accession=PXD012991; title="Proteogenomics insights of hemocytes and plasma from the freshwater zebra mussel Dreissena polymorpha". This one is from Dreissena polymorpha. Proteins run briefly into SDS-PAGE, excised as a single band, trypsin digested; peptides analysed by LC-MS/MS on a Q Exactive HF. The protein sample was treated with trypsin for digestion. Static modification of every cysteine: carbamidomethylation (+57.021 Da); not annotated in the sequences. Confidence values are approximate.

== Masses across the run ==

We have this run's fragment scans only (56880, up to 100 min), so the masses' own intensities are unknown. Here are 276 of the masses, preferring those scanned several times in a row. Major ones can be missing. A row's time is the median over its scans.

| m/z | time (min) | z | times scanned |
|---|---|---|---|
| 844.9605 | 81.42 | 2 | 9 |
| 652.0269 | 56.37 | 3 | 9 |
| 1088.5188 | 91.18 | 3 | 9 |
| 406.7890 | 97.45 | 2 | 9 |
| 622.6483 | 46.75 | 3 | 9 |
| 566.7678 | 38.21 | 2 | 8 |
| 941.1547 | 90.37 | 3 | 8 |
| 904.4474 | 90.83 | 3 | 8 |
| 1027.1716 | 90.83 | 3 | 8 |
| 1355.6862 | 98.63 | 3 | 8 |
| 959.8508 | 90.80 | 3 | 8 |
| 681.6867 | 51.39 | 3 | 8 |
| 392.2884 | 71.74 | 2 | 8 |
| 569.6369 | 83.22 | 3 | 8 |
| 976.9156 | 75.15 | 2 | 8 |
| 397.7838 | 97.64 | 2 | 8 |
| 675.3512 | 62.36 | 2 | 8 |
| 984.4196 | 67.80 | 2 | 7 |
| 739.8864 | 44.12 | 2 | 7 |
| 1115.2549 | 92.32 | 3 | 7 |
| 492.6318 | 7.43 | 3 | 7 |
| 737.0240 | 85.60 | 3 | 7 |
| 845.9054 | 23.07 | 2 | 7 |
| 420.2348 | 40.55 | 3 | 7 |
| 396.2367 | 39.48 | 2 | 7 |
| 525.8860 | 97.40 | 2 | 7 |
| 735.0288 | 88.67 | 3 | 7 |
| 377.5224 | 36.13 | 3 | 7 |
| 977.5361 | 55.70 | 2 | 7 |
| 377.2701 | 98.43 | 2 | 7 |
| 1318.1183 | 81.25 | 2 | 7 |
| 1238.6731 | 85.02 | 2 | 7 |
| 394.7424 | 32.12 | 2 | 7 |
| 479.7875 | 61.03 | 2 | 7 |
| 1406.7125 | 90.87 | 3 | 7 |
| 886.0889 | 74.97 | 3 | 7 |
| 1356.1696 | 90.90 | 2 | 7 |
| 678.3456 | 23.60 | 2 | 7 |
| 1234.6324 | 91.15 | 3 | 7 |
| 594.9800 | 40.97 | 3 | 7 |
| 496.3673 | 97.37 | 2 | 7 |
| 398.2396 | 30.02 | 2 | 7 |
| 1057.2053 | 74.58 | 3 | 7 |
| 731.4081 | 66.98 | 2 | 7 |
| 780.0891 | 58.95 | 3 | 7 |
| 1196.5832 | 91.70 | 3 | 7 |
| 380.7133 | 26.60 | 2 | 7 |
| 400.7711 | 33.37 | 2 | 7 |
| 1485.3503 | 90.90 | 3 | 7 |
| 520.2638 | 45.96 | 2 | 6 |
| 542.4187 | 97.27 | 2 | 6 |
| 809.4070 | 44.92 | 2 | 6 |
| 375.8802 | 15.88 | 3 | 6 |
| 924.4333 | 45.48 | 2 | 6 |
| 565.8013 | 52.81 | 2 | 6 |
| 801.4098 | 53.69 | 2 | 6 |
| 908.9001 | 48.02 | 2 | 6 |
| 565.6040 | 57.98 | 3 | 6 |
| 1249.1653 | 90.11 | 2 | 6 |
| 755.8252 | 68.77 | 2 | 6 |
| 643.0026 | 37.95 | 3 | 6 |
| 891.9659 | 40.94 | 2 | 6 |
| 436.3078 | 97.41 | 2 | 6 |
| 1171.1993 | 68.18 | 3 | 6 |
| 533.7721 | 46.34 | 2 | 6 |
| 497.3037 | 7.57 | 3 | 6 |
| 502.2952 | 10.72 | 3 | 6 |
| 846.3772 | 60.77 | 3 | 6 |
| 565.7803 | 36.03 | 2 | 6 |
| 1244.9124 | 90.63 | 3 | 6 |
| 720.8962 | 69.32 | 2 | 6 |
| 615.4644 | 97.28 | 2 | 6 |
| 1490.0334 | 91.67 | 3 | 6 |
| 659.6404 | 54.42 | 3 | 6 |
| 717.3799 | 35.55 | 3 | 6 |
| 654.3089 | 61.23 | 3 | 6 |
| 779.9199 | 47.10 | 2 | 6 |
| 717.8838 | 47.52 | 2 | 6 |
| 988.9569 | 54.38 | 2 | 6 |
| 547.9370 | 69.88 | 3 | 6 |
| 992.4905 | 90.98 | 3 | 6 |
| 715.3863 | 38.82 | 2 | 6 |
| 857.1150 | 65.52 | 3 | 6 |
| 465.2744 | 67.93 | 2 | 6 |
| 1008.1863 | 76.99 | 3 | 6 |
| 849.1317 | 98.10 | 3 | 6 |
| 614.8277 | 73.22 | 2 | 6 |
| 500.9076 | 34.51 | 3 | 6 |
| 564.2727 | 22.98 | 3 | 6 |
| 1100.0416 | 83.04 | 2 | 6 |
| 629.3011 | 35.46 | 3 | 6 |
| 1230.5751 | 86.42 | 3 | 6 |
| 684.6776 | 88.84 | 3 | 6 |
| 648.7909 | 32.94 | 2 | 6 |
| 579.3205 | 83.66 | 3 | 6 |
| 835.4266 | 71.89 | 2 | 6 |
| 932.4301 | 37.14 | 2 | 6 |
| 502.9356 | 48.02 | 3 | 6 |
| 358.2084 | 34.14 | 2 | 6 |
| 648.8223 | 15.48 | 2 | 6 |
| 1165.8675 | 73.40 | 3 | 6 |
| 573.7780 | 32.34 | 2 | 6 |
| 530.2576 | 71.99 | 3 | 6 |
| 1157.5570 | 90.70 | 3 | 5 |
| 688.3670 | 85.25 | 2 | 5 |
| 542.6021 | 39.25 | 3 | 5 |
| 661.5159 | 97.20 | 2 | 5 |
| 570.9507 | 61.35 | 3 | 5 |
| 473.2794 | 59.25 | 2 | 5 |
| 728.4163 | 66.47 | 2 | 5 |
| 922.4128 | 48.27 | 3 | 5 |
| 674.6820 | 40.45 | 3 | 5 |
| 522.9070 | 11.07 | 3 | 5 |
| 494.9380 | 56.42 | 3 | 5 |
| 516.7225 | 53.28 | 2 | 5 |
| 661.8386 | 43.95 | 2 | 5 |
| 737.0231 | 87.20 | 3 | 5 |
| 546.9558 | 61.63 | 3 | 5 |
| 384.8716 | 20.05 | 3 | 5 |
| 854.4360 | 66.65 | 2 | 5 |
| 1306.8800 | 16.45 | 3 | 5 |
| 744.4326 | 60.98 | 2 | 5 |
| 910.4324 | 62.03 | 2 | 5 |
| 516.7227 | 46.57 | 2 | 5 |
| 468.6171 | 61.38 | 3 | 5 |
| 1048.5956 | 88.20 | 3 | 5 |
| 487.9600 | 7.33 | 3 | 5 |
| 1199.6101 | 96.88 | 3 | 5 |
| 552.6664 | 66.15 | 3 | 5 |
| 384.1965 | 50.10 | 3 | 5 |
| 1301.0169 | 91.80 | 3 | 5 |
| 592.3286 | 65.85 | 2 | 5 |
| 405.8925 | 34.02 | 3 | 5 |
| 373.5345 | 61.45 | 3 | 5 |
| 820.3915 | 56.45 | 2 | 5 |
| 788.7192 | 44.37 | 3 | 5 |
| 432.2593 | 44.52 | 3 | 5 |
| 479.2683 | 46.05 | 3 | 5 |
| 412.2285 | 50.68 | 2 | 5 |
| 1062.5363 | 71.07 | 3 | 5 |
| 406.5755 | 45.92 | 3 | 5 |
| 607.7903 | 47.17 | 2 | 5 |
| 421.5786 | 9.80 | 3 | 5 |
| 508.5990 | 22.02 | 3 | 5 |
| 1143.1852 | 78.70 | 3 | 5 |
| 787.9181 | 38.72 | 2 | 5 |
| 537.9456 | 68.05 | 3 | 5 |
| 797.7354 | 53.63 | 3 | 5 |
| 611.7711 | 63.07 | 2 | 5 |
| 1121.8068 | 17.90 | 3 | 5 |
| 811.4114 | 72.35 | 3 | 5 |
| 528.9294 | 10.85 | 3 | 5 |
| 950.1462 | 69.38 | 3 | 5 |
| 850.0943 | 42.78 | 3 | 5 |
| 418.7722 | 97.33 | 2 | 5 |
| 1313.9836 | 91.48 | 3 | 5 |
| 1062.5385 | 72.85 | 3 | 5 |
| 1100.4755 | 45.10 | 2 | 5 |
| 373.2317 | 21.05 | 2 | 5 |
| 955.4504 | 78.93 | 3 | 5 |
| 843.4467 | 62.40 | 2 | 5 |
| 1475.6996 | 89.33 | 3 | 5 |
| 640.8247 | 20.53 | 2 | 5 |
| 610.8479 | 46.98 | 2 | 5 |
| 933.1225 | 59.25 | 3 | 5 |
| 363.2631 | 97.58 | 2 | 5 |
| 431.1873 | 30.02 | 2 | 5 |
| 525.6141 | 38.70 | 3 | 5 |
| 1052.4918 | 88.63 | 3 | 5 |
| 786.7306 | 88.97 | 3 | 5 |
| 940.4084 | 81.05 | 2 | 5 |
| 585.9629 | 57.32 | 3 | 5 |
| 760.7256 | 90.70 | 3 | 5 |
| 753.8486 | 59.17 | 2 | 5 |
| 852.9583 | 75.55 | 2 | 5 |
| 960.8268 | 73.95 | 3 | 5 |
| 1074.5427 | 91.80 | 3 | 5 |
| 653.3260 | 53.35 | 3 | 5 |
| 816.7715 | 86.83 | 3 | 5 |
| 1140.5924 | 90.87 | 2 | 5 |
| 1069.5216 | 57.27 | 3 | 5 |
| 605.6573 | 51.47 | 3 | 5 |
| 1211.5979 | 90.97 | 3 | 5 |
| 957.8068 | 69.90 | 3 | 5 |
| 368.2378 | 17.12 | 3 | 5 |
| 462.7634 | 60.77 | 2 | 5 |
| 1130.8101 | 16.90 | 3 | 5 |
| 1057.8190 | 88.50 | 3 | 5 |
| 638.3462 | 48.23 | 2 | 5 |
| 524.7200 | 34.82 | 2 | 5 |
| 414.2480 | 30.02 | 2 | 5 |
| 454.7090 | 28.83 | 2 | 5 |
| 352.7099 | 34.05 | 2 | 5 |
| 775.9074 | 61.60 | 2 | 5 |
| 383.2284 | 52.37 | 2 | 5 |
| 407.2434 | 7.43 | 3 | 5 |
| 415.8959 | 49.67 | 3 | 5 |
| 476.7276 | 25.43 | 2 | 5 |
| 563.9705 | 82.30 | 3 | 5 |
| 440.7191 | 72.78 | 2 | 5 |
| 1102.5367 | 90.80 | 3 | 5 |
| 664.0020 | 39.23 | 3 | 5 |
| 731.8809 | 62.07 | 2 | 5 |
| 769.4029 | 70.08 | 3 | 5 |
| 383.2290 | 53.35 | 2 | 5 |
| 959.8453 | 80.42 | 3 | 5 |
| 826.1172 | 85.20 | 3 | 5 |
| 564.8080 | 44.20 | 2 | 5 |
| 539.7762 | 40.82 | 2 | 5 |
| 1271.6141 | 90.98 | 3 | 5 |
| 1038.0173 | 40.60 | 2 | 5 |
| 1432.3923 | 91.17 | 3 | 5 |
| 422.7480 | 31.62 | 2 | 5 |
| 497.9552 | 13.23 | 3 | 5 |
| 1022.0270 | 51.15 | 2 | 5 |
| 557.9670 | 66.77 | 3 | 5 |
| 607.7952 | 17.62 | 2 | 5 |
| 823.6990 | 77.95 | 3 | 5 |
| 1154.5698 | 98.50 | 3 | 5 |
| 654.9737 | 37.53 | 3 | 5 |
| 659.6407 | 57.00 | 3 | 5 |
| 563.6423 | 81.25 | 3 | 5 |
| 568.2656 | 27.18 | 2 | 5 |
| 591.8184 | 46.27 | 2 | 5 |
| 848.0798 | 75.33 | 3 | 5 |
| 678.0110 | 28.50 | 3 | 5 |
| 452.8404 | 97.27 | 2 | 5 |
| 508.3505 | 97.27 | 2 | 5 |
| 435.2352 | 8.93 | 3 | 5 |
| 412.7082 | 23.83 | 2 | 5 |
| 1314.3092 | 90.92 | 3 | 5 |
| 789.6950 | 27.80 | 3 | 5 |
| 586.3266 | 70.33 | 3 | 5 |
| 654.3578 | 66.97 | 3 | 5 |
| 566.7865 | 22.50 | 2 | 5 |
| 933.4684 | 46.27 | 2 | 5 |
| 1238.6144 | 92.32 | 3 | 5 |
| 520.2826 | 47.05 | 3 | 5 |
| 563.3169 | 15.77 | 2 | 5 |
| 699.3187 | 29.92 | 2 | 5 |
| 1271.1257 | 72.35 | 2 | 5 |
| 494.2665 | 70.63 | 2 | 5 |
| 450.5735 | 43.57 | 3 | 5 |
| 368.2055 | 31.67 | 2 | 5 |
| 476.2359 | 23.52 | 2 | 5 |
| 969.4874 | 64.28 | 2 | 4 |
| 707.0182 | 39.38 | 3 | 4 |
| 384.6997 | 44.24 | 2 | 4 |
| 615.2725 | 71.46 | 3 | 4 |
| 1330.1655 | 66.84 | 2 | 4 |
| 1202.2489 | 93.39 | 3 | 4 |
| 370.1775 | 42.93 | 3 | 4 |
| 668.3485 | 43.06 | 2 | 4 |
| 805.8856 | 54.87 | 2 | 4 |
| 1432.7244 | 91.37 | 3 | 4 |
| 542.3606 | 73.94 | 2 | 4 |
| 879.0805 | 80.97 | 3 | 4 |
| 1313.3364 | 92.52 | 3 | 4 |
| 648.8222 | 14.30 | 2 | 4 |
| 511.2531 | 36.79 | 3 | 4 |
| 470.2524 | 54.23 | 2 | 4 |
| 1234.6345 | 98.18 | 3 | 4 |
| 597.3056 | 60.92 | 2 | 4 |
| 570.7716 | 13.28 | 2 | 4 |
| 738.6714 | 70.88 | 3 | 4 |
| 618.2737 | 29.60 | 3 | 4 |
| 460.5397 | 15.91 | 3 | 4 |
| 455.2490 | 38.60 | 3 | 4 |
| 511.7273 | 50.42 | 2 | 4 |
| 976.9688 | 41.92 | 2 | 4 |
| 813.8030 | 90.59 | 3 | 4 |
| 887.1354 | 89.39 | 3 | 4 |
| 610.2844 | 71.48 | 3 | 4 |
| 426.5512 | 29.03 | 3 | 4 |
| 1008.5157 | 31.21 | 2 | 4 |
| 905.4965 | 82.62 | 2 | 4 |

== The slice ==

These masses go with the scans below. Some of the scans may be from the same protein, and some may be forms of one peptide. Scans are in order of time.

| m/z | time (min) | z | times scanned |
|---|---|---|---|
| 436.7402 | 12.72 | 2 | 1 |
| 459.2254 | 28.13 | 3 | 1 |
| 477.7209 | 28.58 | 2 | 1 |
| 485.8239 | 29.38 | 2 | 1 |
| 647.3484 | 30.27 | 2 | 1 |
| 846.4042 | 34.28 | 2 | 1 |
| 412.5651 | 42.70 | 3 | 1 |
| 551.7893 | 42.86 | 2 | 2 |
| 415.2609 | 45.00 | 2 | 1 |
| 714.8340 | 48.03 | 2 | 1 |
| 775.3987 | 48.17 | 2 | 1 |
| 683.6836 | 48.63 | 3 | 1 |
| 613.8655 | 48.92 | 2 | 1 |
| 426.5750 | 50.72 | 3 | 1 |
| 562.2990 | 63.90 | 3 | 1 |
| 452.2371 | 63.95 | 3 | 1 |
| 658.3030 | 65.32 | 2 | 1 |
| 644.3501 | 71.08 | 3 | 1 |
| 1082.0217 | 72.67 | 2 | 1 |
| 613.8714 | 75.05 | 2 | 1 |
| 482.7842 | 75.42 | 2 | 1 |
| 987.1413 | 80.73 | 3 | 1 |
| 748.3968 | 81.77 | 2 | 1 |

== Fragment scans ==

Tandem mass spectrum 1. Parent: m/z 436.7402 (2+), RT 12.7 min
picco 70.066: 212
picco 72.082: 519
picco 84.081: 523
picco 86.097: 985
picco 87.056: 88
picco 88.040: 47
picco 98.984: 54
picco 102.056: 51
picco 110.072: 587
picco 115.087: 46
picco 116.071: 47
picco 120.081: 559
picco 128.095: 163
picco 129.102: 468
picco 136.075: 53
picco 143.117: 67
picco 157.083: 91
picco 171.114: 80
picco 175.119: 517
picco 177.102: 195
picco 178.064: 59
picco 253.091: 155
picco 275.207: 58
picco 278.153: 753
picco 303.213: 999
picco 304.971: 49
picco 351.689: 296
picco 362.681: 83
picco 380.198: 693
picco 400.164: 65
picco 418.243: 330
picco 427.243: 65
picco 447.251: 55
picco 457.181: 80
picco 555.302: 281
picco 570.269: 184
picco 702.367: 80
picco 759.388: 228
Annotated peaks: y1 +R (175.119); y2 +K (303.213); y3 +D (418.243); y4 +H (555.302); y4^2 (278.153); y5 +F (702.367); y5^2 (351.689); y6 +G (759.388); y6^2 (380.198); b2 +IG (171.114); b5 +FHD (570.269); a2 (143.117); int(HD) (253.091); int(FHD) (400.164); int(GFHD) (457.181); imm(K-NH3) (84.081); imm(L/I) (86.097); imm(D) (88.040); imm(H) (110.072); imm(F) (120.081)
Candidate: IGFHDKR (confidence 99%)

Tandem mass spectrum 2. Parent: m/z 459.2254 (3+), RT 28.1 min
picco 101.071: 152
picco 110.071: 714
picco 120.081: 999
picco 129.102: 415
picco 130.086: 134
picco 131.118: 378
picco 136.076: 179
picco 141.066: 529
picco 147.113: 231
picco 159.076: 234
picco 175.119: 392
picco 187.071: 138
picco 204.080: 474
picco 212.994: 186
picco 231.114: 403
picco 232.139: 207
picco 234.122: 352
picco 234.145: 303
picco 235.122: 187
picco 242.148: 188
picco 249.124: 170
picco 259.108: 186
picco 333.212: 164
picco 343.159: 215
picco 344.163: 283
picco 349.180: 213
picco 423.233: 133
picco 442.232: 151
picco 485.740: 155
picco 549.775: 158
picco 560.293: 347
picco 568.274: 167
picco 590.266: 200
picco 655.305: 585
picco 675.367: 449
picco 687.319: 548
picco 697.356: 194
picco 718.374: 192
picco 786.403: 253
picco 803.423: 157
Annotated peaks: y1 +R (175.119); y3 +FT (423.233); y4 +H (560.293); y5 +H (697.356); y5^2 (349.180); y7^2 +SV (442.232); y8^2 +S (485.740); y10^2 +GA (549.775); b2-H2O (259.108); a2 (249.124); imm(H) (110.071); imm(F) (120.081)
Candidate: EFGASSVHHFTR at M+1 (confidence 99%)

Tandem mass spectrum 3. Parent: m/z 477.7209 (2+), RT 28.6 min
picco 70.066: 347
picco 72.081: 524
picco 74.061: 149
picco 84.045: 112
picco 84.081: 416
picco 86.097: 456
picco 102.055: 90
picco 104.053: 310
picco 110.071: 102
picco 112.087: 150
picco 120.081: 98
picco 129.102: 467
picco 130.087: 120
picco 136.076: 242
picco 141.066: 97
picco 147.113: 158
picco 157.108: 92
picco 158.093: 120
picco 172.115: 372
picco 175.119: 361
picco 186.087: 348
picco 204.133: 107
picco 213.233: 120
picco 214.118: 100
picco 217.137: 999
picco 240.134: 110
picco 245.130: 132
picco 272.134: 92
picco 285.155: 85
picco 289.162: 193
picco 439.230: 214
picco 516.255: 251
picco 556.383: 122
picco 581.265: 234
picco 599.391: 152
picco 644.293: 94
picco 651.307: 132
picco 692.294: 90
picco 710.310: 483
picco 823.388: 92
Annotated peaks: y1 +R (175.119); y2 +N (289.162); y4 +YE (581.265); y5 +E (710.310); y6 +I (823.388); b2 +MI (245.130); y1-H2O (157.108); y1-NH3 (158.093); y2-NH3 (272.134); y5-H2O (692.294); a2 (217.137); imm(E-H2O) (84.045); imm(L/I) (86.097); imm(E) (102.055); imm(M) (104.053); imm(R-NH3) (112.087); imm(Y) (136.076)
Candidate: MIEYENR (confidence 99%)

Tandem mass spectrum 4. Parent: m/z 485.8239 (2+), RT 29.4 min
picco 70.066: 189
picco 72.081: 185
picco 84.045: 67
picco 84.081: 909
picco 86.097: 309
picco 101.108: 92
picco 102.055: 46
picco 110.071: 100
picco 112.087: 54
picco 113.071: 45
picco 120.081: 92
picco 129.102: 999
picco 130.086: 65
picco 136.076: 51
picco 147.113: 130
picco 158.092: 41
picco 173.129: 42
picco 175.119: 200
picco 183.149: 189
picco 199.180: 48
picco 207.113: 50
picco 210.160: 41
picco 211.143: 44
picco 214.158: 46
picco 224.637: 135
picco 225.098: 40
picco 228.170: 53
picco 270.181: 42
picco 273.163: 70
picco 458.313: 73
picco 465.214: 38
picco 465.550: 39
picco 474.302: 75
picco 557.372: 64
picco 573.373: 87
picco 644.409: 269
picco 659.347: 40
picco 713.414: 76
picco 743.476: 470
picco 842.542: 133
Annotated peaks: y1 +R (175.119); y4 +IVS (474.302); y5 +V (573.373); y6 +A (644.409); y7 +V (743.476); y8 +V (842.542); b2 +KV (228.170); y1-NH3 (158.092); b2-H2O (210.160); b2-NH3 (211.143); a1 (101.108); int(VVA) (270.181); imm(V) (72.081); imm(K-NH3) (84.081); imm(L/I) (86.097); imm(R-NH3) (112.087)
Candidate: KVVAVIVSR (confidence 99%)

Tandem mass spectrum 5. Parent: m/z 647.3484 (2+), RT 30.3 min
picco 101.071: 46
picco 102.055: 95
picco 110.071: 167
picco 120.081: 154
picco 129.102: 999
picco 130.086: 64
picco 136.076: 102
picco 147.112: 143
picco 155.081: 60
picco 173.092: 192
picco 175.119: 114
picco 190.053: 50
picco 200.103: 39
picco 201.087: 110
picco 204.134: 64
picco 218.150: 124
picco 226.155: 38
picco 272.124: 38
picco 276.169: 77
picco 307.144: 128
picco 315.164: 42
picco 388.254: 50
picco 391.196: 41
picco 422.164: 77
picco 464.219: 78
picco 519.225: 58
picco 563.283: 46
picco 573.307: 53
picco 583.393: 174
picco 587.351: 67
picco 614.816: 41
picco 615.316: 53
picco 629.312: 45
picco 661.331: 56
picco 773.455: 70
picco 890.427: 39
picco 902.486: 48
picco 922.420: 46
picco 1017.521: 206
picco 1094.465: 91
Annotated peaks: y1 +K (147.112); y2 +A (218.150); y4 +AV (388.254); y6 +AQ (587.351); y8 +SV (773.455); y9 +E (902.486); y10 +D (1017.521); y11^2 +K (573.307); b2 +FK (276.169); b3 +D (391.196); y1-H2O (129.102); y1-NH3 (130.086); imm(Q) (101.071); imm(E) (102.055); imm(F) (120.081)
Candidate: FKDESVAQAVAK at M+1 (confidence 99%)

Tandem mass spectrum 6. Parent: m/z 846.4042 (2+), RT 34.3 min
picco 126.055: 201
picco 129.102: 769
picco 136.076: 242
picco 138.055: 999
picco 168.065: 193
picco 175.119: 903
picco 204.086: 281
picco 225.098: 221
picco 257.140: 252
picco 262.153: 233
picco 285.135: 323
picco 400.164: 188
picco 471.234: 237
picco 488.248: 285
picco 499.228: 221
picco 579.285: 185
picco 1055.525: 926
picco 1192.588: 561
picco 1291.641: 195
Annotated peaks: y1 +R (175.119); y2 +S (262.153); y4 +PE (488.248); y8^2 (471.234); y10 +GG (1055.525); y11 +H (1192.588); y12 +V (1291.641); b2 +HF (285.135); b3 +D (400.164); b4 +V (499.228); a2 (257.140)
Candidate: HFDVHGGPENIPESR at M+1 (confidence 99%)

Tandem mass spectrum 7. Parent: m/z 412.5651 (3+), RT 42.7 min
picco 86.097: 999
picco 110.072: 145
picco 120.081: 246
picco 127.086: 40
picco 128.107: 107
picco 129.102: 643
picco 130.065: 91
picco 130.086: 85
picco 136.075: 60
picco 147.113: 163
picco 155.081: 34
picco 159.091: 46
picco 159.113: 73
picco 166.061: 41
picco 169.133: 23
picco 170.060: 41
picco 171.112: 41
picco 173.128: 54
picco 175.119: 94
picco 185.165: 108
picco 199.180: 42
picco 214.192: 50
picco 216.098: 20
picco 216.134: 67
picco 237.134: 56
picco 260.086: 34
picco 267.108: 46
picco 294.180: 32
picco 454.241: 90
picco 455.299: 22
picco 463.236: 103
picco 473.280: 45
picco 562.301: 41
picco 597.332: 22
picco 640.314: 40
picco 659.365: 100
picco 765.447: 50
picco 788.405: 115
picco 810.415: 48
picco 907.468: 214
Annotated peaks: y1 +K (147.113); y5 (640.314); y7 +GI (810.415); y8 +P (907.468); y8^2 (454.241); y1-H2O (129.102); y1-NH3 (130.086); a2 (173.128); int(PG-CO) (127.086); int(PG) (155.081); int(GI) (171.112); int(SQ) (216.098); int(SK) (216.134); imm(L/I) (86.097); imm(F) (120.081)
Candidate: ISKPGISQFMK (confidence 90%)

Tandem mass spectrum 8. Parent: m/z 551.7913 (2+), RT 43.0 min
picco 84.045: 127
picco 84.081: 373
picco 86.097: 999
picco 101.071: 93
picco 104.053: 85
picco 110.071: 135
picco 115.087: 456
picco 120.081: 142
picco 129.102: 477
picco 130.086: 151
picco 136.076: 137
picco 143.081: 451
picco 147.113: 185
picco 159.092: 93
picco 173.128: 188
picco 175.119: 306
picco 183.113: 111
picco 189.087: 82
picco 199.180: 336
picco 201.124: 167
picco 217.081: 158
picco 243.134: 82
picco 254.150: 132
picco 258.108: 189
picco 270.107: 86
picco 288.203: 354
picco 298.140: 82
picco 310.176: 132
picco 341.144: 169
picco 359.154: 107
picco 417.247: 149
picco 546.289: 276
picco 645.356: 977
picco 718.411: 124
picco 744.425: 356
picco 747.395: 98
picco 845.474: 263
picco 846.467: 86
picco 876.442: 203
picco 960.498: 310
Annotated peaks: y1 +R (175.119); y2 +I (288.203); y3 +E (417.247); y4 +E (546.289); y5 +V (645.356); y6 +V (744.425); y7 +T (845.474); y8 +D (960.498); b2 +AA (143.081); b3 +D (258.108); b4 +T (359.154); b4-H2O (341.144); a2 (115.087); int(TV-CO) (173.128); int(TV-H2O) (183.113); int(DT-CO) (189.087); int(TV) (201.124); int(DT) (217.081); int(EI) (243.134); imm(E-H2O) (84.045); imm(L/I) (86.097)
Candidate: AADTVVEEIR (confidence 99%)

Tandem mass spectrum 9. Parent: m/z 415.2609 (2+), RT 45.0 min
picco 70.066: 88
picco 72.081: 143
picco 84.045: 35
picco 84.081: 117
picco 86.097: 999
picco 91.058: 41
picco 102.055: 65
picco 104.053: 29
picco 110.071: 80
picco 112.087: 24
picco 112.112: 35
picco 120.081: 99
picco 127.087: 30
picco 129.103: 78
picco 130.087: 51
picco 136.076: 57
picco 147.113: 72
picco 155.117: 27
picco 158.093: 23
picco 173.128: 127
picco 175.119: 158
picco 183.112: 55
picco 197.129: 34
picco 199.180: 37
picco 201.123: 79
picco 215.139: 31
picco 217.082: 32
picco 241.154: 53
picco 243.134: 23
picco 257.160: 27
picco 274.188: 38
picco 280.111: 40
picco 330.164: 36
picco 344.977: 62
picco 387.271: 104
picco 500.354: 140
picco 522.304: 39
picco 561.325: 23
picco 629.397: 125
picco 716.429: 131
Annotated peaks: y1 +R (175.119); y2 +V (274.188); y3 +L (387.271); y4 +I (500.354); y5 +E (629.397); y6 +S (716.429); b2 +LS (201.123); b3 +E (330.164); y1-NH3 (158.093); y2-NH3 (257.160); b2-H2O (183.112); a2 (173.128); int(EI-CO) (215.139); int(SE) (217.082); int(EI) (243.134); imm(V) (72.081); imm(E-H2O) (84.045); imm(L/I) (86.097); imm(E) (102.055); imm(R-NH3) (112.087)
Candidate: LSEILVR (confidence 98%)

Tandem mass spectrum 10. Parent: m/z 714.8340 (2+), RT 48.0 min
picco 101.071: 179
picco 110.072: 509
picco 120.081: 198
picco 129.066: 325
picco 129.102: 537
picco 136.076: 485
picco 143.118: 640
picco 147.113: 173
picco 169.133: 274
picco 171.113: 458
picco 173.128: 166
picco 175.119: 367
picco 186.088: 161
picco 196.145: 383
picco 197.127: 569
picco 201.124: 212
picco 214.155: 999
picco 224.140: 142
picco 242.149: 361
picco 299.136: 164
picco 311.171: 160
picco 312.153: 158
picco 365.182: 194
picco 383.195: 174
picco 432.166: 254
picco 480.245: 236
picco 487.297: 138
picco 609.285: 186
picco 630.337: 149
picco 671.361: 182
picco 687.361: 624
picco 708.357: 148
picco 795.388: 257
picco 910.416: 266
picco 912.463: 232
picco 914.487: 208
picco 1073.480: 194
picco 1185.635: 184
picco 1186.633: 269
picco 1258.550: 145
Annotated peaks: y1 +K (147.113); y4 +FGE (480.245); y5 +E (609.285); y6 +V (708.357); y7 +S (795.388); y8 +D (910.416); y9 +Y (1073.480); y11 +AN (1258.550); b2 +AV (171.113); b3 +A (242.149); y1-H2O (129.102); b3-H2O (224.140); a2 (143.118); a3 (214.155); int(AN) (186.088); imm(F) (120.081); imm(Y) (136.076)
Candidate: AVANYDSVEFGEK (confidence 99%)

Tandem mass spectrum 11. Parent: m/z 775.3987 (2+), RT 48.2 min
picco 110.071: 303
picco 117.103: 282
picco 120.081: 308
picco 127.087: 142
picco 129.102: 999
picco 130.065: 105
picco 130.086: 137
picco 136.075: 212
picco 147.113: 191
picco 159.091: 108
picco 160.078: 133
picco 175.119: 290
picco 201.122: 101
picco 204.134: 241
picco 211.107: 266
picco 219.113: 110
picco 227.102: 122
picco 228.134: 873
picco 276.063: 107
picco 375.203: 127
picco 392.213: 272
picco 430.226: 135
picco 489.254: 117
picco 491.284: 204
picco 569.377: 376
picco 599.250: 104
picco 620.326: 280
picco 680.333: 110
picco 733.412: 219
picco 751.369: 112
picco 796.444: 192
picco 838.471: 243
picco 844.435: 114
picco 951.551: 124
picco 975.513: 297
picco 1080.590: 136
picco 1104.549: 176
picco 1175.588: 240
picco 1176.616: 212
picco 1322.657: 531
Annotated peaks: y1 +K (147.113); y4 +SGT (392.213); y5 +V (491.284); y6 +E (620.326); y7 +I (733.412); y9 +NQ (975.513); y10 +E (1104.549); y11 +A (1175.588); y12 +F (1322.657); b2 +VQ (228.134); b3 +F (375.203); y1-H2O (129.102); y1-NH3 (130.086); y8-NH3 (844.435); b2-NH3 (211.107); int(FA) (219.113); imm(F) (120.081)
Candidate: VQFAENQIEVSGTK (confidence 99%)

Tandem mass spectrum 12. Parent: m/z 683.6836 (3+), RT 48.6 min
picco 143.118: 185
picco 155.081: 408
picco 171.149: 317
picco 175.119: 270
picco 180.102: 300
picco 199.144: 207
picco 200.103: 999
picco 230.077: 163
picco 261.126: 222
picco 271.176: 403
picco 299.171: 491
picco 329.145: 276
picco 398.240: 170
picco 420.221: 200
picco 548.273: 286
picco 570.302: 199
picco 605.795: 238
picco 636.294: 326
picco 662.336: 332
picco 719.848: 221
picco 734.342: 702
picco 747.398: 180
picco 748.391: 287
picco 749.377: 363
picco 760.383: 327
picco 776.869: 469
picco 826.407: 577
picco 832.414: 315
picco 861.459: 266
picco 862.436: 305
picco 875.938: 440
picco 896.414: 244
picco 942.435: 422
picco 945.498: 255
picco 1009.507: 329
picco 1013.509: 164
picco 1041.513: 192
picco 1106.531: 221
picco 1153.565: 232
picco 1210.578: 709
Annotated peaks: y1 +R (175.119); y5 (548.273); y7 +GE (734.342); y8 +K (862.436); y9 +F (1009.507); y11 +GS (1153.565); y12 +G (1210.578); y12^2 (605.795); y13^2 +L (662.336); y14^2 +D (719.848); y15^2 +N (776.869); y16^2 +V (826.407); y17^2 +V (875.938); b3 +GAA (200.103); b4 +V (299.171); b5 +V (398.240); a4 (271.176); int(VV-CO) (171.149); int(VV) (199.144); int(ND) (230.077); int(VND) (329.145); int(GSFK) (420.221)
Candidate: GAAVVVNDLGGSFKGEGQSTR (confidence 99%)

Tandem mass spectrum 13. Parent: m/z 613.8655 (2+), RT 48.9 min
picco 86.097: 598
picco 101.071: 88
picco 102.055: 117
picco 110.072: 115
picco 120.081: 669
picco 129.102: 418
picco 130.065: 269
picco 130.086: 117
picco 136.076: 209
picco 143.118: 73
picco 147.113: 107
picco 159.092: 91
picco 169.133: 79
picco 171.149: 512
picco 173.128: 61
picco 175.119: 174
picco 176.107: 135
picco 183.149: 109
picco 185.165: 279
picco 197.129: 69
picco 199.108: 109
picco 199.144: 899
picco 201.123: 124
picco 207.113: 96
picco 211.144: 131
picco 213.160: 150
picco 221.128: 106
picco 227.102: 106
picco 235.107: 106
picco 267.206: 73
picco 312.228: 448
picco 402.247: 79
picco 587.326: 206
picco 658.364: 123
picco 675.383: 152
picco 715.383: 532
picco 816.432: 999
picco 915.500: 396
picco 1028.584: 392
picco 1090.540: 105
Annotated peaks: y1 +R (175.119); y4 +GLG (402.247); y6 +GQ (587.326); y7 +A (658.364); y8 +G (715.383); y9 +T (816.432); y10 +V (915.500); y11 +L (1028.584); b2 +VV (199.144); b3 +L (312.228); a2 (171.149); int(VT-CO) (173.128); int(VL-CO) (185.165); int(VT) (201.123); int(VL) (213.160); imm(L/I) (86.097); imm(Q) (101.071)
Candidate: VVLVTGAGQGLGR (confidence 99%)

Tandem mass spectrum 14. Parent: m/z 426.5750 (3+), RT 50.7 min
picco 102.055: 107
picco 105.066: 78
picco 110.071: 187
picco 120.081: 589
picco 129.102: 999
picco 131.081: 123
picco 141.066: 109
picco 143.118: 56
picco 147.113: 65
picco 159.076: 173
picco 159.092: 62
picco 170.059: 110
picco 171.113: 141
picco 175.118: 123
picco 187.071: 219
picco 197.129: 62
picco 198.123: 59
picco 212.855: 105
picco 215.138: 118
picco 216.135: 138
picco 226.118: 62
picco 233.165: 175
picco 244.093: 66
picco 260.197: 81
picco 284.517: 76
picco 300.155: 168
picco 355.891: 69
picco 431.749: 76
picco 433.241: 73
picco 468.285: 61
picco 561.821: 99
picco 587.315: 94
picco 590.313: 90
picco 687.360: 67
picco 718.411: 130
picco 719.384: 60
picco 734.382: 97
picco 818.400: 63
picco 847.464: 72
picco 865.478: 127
Annotated peaks: y2 +KL (260.197); y5 +DQS (590.313); y6 +K (718.411); y7 +F (865.478); y7^2 (433.241); b2 +LG (171.113); b3 +E (300.155); y7-H2O (847.464); a2 (143.118); imm(E) (102.055); imm(F) (120.081)
Candidate: LGELFKDQSKL (confidence 99%)

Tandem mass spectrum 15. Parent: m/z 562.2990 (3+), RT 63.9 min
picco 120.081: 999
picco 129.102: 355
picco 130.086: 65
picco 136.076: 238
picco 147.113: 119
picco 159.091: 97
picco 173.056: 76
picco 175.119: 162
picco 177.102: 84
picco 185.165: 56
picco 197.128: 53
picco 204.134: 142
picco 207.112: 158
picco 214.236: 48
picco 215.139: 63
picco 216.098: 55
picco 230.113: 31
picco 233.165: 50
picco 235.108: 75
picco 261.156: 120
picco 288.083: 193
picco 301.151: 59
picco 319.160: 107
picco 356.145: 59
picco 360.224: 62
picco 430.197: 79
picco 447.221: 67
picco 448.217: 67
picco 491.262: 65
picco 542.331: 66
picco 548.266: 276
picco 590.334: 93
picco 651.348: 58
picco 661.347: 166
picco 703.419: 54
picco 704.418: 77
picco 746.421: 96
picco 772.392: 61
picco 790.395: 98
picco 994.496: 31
Annotated peaks: y1 +K (147.113); y2 +G (204.134); y3 +D (319.160); y4 +Q (447.221); y5 +T (548.266); y6 +I (661.347); y7 +E (790.395); y9 +GF (994.496); b5 (542.331); b7 +FG (746.421); y1-H2O (129.102); y1-NH3 (130.086); y3-H2O (301.151); y4-NH3 (430.197); y7-H2O (772.392); int(DG) (173.056); int(IT-H2O) (197.128); int(IT) (215.139); int(TQ) (230.113); int(NSVF) (448.217); imm(F) (120.081)
Candidate: KINSVFGFEITQDGK at M+2 (confidence 99%)

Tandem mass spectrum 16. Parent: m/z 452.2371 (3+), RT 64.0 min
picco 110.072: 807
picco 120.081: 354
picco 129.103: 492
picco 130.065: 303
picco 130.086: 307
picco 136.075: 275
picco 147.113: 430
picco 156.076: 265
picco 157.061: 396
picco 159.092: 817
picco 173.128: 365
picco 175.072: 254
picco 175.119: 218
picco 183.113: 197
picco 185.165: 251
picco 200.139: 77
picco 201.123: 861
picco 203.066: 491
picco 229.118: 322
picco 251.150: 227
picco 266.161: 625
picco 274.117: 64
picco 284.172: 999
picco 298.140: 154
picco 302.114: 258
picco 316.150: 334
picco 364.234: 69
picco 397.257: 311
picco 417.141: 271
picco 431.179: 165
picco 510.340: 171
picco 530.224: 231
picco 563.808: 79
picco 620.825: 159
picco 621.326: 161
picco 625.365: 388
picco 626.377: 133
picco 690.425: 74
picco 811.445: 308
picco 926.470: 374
Annotated peaks: y1 +K (147.113); y2 +H (284.172); y3 +I (397.257); y4 +L (510.340); y5 +D (625.365); y6 +W (811.445); y7 +D (926.470); b2 +IS (201.123); b3 +D (316.150); y1-H2O (129.103); y1-NH3 (130.086); y2-H2O (266.161); b2-H2O (183.113); b3-H2O (298.140); a2 (173.128); int(SD-CO) (175.072); int(SD) (203.066); int(DL) (229.118); int(IH) (251.150); int(DW-CO) (274.117); int(DW) (302.114); int(LIH) (364.234); int(DWD) (417.141); int(SDLD) (431.179); int(DLDW) (530.224); imm(H) (110.072); imm(W) (159.092)
Candidate: ISDLDWDLIHK (confidence 99%)

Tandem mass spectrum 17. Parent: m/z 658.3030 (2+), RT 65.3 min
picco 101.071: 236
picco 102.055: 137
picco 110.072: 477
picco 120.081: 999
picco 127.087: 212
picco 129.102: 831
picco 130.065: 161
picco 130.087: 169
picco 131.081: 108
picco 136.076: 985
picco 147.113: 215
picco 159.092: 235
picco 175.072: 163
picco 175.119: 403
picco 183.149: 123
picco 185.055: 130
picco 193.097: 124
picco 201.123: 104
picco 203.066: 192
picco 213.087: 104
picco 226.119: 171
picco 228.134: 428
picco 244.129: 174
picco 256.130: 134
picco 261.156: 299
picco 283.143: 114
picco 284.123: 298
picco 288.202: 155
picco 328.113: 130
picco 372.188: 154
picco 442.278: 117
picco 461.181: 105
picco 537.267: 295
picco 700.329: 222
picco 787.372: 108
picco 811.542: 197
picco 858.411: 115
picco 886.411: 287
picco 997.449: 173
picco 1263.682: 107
Annotated peaks: y1 +K (147.113); y2 +N (261.156); y4 +FE (537.267); y5 +Y (700.329); y6 +W (886.411); b2 +DS (203.066); y1-H2O (129.102); y1-NH3 (130.087); y2-NH3 (244.129); y3-H2O (372.188); y7-NH3 (997.449); b2-H2O (185.055); b3-H2O (284.123); a2 (175.072); int(VQ) (228.134); imm(Q) (101.071); imm(E) (102.055); imm(F) (120.081); imm(Y) (136.076); imm(W) (159.092)
Candidate: DSVQWYFENK (confidence 99%)

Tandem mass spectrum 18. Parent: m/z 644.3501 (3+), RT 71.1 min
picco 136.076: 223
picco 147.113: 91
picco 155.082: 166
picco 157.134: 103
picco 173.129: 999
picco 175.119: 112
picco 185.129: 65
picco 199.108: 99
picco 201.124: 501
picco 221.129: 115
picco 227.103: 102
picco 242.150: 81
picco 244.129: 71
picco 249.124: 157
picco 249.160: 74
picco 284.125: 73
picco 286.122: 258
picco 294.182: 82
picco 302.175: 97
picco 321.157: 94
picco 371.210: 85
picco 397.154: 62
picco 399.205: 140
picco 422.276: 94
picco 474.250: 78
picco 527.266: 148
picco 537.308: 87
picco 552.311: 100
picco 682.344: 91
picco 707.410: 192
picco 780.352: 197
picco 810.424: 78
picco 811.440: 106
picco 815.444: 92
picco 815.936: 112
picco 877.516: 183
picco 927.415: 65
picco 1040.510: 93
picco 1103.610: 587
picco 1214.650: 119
Annotated peaks: y1 +K (147.113); y2 +F (294.182); y3 +K (422.276); y4 +D (537.308); y6 +GL (707.410); y8 +GL (877.516); y10 +PE (1103.610); y10^2 (552.311); y15^2 (815.444); b2 +SI (201.124); b3 +T (302.175); y11-NH3 (1214.650); b8-H2O (810.424); a2 (173.129); int(PG) (155.082); int(TP) (199.108); int(PE) (227.103); int(LQ) (242.150); int(DK) (244.129); int(PEG) (284.125); int(PGM) (286.122); int(PGML) (399.205); int(PGMLQ) (527.266)
Candidate: SITPGMLQPEGLGLDKFK (confidence 99%)

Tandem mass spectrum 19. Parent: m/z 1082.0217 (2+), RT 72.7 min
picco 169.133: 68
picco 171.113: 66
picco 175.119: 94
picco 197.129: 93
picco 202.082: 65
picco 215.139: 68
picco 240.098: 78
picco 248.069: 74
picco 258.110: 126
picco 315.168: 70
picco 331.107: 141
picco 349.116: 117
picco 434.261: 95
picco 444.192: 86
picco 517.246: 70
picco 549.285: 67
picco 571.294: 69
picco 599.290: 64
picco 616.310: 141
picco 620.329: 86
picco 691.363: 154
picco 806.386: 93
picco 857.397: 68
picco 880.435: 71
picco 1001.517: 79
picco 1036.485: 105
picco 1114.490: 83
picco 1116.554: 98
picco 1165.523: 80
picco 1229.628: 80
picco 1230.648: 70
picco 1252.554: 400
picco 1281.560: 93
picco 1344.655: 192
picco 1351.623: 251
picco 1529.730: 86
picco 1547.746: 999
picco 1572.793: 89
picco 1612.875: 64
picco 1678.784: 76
Annotated peaks: y9 (1001.517); y10 +D (1116.554); y11 +I (1229.628); y12 +D (1344.655); y14 +DI (1572.793); b2 +SC (248.069); b3 +T (349.116); b3-H2O (331.107); b4-H2O (444.192)
Candidate: SCTIEDIDIDEVDNNAVIK (confidence 90%)

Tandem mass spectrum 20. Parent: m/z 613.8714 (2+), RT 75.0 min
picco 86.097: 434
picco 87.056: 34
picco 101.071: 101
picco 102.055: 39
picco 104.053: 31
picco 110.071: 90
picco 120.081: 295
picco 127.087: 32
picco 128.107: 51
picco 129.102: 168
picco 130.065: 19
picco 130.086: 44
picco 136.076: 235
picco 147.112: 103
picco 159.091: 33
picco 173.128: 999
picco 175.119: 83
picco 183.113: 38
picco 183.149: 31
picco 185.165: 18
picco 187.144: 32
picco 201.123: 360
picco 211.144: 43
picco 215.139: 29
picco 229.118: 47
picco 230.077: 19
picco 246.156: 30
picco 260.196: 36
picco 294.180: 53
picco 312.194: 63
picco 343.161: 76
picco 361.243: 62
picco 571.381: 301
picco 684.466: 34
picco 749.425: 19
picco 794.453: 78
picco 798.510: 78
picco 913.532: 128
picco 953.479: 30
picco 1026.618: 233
Annotated peaks: y1 +K (147.112); y2 +I (260.196); y3 +T (361.243); y5 +PL (571.381); y6 +L (684.466); y7 +N (798.510); y8 +D (913.532); y9 +L (1026.618); b2 +TV (201.123); y1-H2O (129.102); y1-NH3 (130.086); b2-H2O (183.113); a2 (173.128); int(LP-CO) (183.149); int(LT-CO) (187.144); int(LP) (211.144); int(LT) (215.139); int(LD) (229.118); int(DN) (230.077); int(PLT-H2O) (294.180); int(PLT) (312.194); int(LDN) (343.161); imm(L/I) (86.097); imm(N) (87.056)
Candidate: TVLDNLPLTIK (confidence 65%) / TVLDNLPITIK (confidence 30%)
I/L variants: identical fragment masses.

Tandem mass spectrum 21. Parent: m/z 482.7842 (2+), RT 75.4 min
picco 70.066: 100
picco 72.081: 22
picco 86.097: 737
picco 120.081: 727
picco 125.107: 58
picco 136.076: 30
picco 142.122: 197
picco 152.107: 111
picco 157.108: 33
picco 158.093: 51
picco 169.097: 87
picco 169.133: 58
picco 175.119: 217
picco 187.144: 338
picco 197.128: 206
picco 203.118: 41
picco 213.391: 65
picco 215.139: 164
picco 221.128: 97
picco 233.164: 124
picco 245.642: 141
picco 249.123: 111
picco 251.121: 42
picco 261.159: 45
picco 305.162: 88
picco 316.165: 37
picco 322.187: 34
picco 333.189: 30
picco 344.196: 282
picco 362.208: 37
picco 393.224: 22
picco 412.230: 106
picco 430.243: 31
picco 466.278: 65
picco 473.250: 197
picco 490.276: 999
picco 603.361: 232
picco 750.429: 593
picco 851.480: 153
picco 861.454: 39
Annotated peaks: y1 +R (175.119); y2 +F (322.187); y3 +A (393.224); y4 +P (490.276); y4^2 (245.642); y5 +L (603.361); y6 +F (750.429); y7 +T (851.480); b2 +LT (215.139); b3 +F (362.208); y1-H2O (157.108); y1-NH3 (158.093); y2-NH3 (305.162); y4-NH3 (473.250); b2-H2O (197.128); b3-H2O (344.196); a2 (187.144); int(PA) (169.097); int(TF-CO) (221.128); int(FL-CO) (233.164); int(TF) (249.123); int(FL) (261.159); int(PAF) (316.165); imm(P) (70.066); imm(L/I) (86.097); imm(F) (120.081)
Candidate: LTFLPAFR (confidence 99%)

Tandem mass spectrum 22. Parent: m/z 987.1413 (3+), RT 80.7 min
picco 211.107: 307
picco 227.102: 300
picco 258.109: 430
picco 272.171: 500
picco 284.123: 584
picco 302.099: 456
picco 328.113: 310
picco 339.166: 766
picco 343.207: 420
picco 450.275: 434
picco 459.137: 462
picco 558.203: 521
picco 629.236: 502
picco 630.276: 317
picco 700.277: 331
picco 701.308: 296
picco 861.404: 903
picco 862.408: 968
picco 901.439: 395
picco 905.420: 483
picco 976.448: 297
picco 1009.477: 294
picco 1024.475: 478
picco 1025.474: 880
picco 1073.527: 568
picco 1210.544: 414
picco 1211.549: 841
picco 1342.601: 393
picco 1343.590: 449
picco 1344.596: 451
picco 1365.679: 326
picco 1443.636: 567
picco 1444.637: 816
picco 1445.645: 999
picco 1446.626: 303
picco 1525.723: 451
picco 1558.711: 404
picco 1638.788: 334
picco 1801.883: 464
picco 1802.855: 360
Annotated peaks: y4 (450.275); y9 (1009.477); y12 +DLK (1365.679); y13 +C (1525.723); y14 +L (1638.788); y15 +Y (1801.883); y15^2 (901.439); b2-H2O (211.107); b3-H2O (339.166)
Candidate: EVQESELTEIYLCDLKEDTVDGFVK (confidence 90%)

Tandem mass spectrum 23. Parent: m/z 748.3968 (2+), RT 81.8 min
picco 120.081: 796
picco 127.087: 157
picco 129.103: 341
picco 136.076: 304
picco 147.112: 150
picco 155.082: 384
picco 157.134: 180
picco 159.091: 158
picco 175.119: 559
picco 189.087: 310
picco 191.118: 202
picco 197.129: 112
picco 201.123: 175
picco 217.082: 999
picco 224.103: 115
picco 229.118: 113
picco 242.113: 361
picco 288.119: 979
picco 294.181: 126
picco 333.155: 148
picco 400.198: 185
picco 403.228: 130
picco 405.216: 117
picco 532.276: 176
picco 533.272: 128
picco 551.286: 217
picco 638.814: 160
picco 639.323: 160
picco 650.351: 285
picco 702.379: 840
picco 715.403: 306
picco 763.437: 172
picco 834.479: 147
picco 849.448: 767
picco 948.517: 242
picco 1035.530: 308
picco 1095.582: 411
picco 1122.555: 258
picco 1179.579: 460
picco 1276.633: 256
Annotated peaks: y1 +K (147.112); y2 +F (294.181); y4 +EQ (551.286); y5 +V (650.351); y6 +I (763.437); y7 +A (834.479); y8 +N (948.517); y9 +F (1095.582); b2 +SE (217.082); b3 +A (288.119); y1-H2O (129.103); y3-NH3 (405.216); y4-H2O (533.272); a2 (189.087); int(VE-CO) (201.123); int(VE) (229.118); int(FNA) (333.155); imm(F) (120.081)
Candidate: SEAIFNAIVEQFK (confidence 99%)

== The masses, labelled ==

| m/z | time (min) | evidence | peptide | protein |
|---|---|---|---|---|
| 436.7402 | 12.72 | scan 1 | IGFHDKR | EF-hand domain-containing protein (A0A9D4LSB1) |
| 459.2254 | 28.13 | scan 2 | EFGASSVHHFTR at M+1 | Poly [ADP-ribose] polymerase (A0A9D4F637) |
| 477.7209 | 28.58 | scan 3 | MIEYENR | EF-hand domain-containing protein (A0A9D4LSB1) |
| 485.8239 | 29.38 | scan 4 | KVVAVIVSR | Uncharacterized protein (A0A9D4GE57) |
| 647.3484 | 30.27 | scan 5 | FKDESVAQAVAK at M+1 | Poly [ADP-ribose] polymerase (A0A9D4F637) |
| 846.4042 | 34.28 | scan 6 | HFDVHGGPENIPESR at M+1 | Fibronectin type III-like domain-containing protein (A0A9D4HLU8) |
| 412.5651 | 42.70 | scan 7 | ISKPGISQFMK | Poly [ADP-ribose] polymerase (A0A9D4F637) |
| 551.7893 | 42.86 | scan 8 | AADTVVEEIR | Peroxisomal multifunctional enzyme type 2 (A0A9D4KHP8) |
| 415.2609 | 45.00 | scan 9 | LSEILVR | Fibronectin type III-like domain-containing protein (A0A9D4HLU8) |
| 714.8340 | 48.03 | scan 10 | AVANYDSVEFGEK | Peroxisomal multifunctional enzyme type 2 (A0A9D4KHP8) |
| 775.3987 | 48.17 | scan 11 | VQFAENQIEVSGTK | Poly [ADP-ribose] polymerase (A0A9D4F637) |
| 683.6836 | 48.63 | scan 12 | GAAVVVNDLGGSFKGEGQSTR | Peroxisomal multifunctional enzyme type 2 (A0A9D4KHP8) |
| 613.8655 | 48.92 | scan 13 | VVLVTGAGQGLGR | Peroxisomal multifunctional enzyme type 2 (A0A9D4KHP8) |
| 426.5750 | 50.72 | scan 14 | LGELFKDQSKL | Peroxisomal multifunctional enzyme type 2 (A0A9D4KHP8) |
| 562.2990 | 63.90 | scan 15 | KINSVFGFEITQDGK at M+2 | Peroxisomal multifunctional enzyme type 2 (A0A9D4KHP8) |
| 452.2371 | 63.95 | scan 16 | ISDLDWDLIHK | Peroxisomal multifunctional enzyme type 2 (A0A9D4KHP8) |
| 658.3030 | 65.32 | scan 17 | DSVQWYFENK | Poly [ADP-ribose] polymerase (A0A9D4F637) |
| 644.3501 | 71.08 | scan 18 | SITPGMLQPEGLGLDKFK | EF-hand domain-containing protein (A0A9D4LSB1) |
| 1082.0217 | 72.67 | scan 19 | SCTIEDIDIDEVDNNAVIK | Poly [ADP-ribose] polymerase (A0A9D4F637) |
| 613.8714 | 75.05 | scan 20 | TVLDNLPLTIK (I or L uncertain) | Poly [ADP-ribose] polymerase (A0A9D4F637) |
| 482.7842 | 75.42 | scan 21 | LTFLPAFR | Fibronectin type III-like domain-containing protein (A0A9D4HLU8) |
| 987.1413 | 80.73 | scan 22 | EVQESELTEIYLCDLKEDTVDGFVK | Poly [ADP-ribose] polymerase (A0A9D4F637) |
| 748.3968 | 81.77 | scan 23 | SEAIFNAIVEQFK | Peroxisomal multifunctional enzyme type 2 (A0A9D4KHP8) |

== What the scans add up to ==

- Scans 1, 3 and 18: 3 peptides of EF-hand domain-containing protein (DPMN_027016, A0A9D4LSB1). These scans cover residues 161-174 and 212-229 of its 431 residues.
- Scans 2, 5, 7, 11, 17, 19, 20 and 22: 8 peptides of Poly [ADP-ribose] polymerase (DPMN_168262, A0A9D4F637). These scans cover residues 662-680, 689-699, 843-852, 877-888, 1475-1488, 1512-1522, 1725-1749 and 1754-1765 of its 2212 residues.
- Scans 6, 9 and 21: 3 peptides of Fibronectin type III-like domain-containing protein (DPMN_050007, A0A9D4HLU8). These scans cover residues 191-205, 219-226 and 325-331 of its 738 residues.
- Scans 8, 10, 12, 13, 14, 15, 16 and 23: 8 peptides of Peroxisomal multifunctional enzyme type 2 (DPMN_113046, A0A9D4KHP8). These scans cover residues 11-23, 33-63, 69-81, 111-121, 638-650, 658-672 and 740-750 of its 750 residues.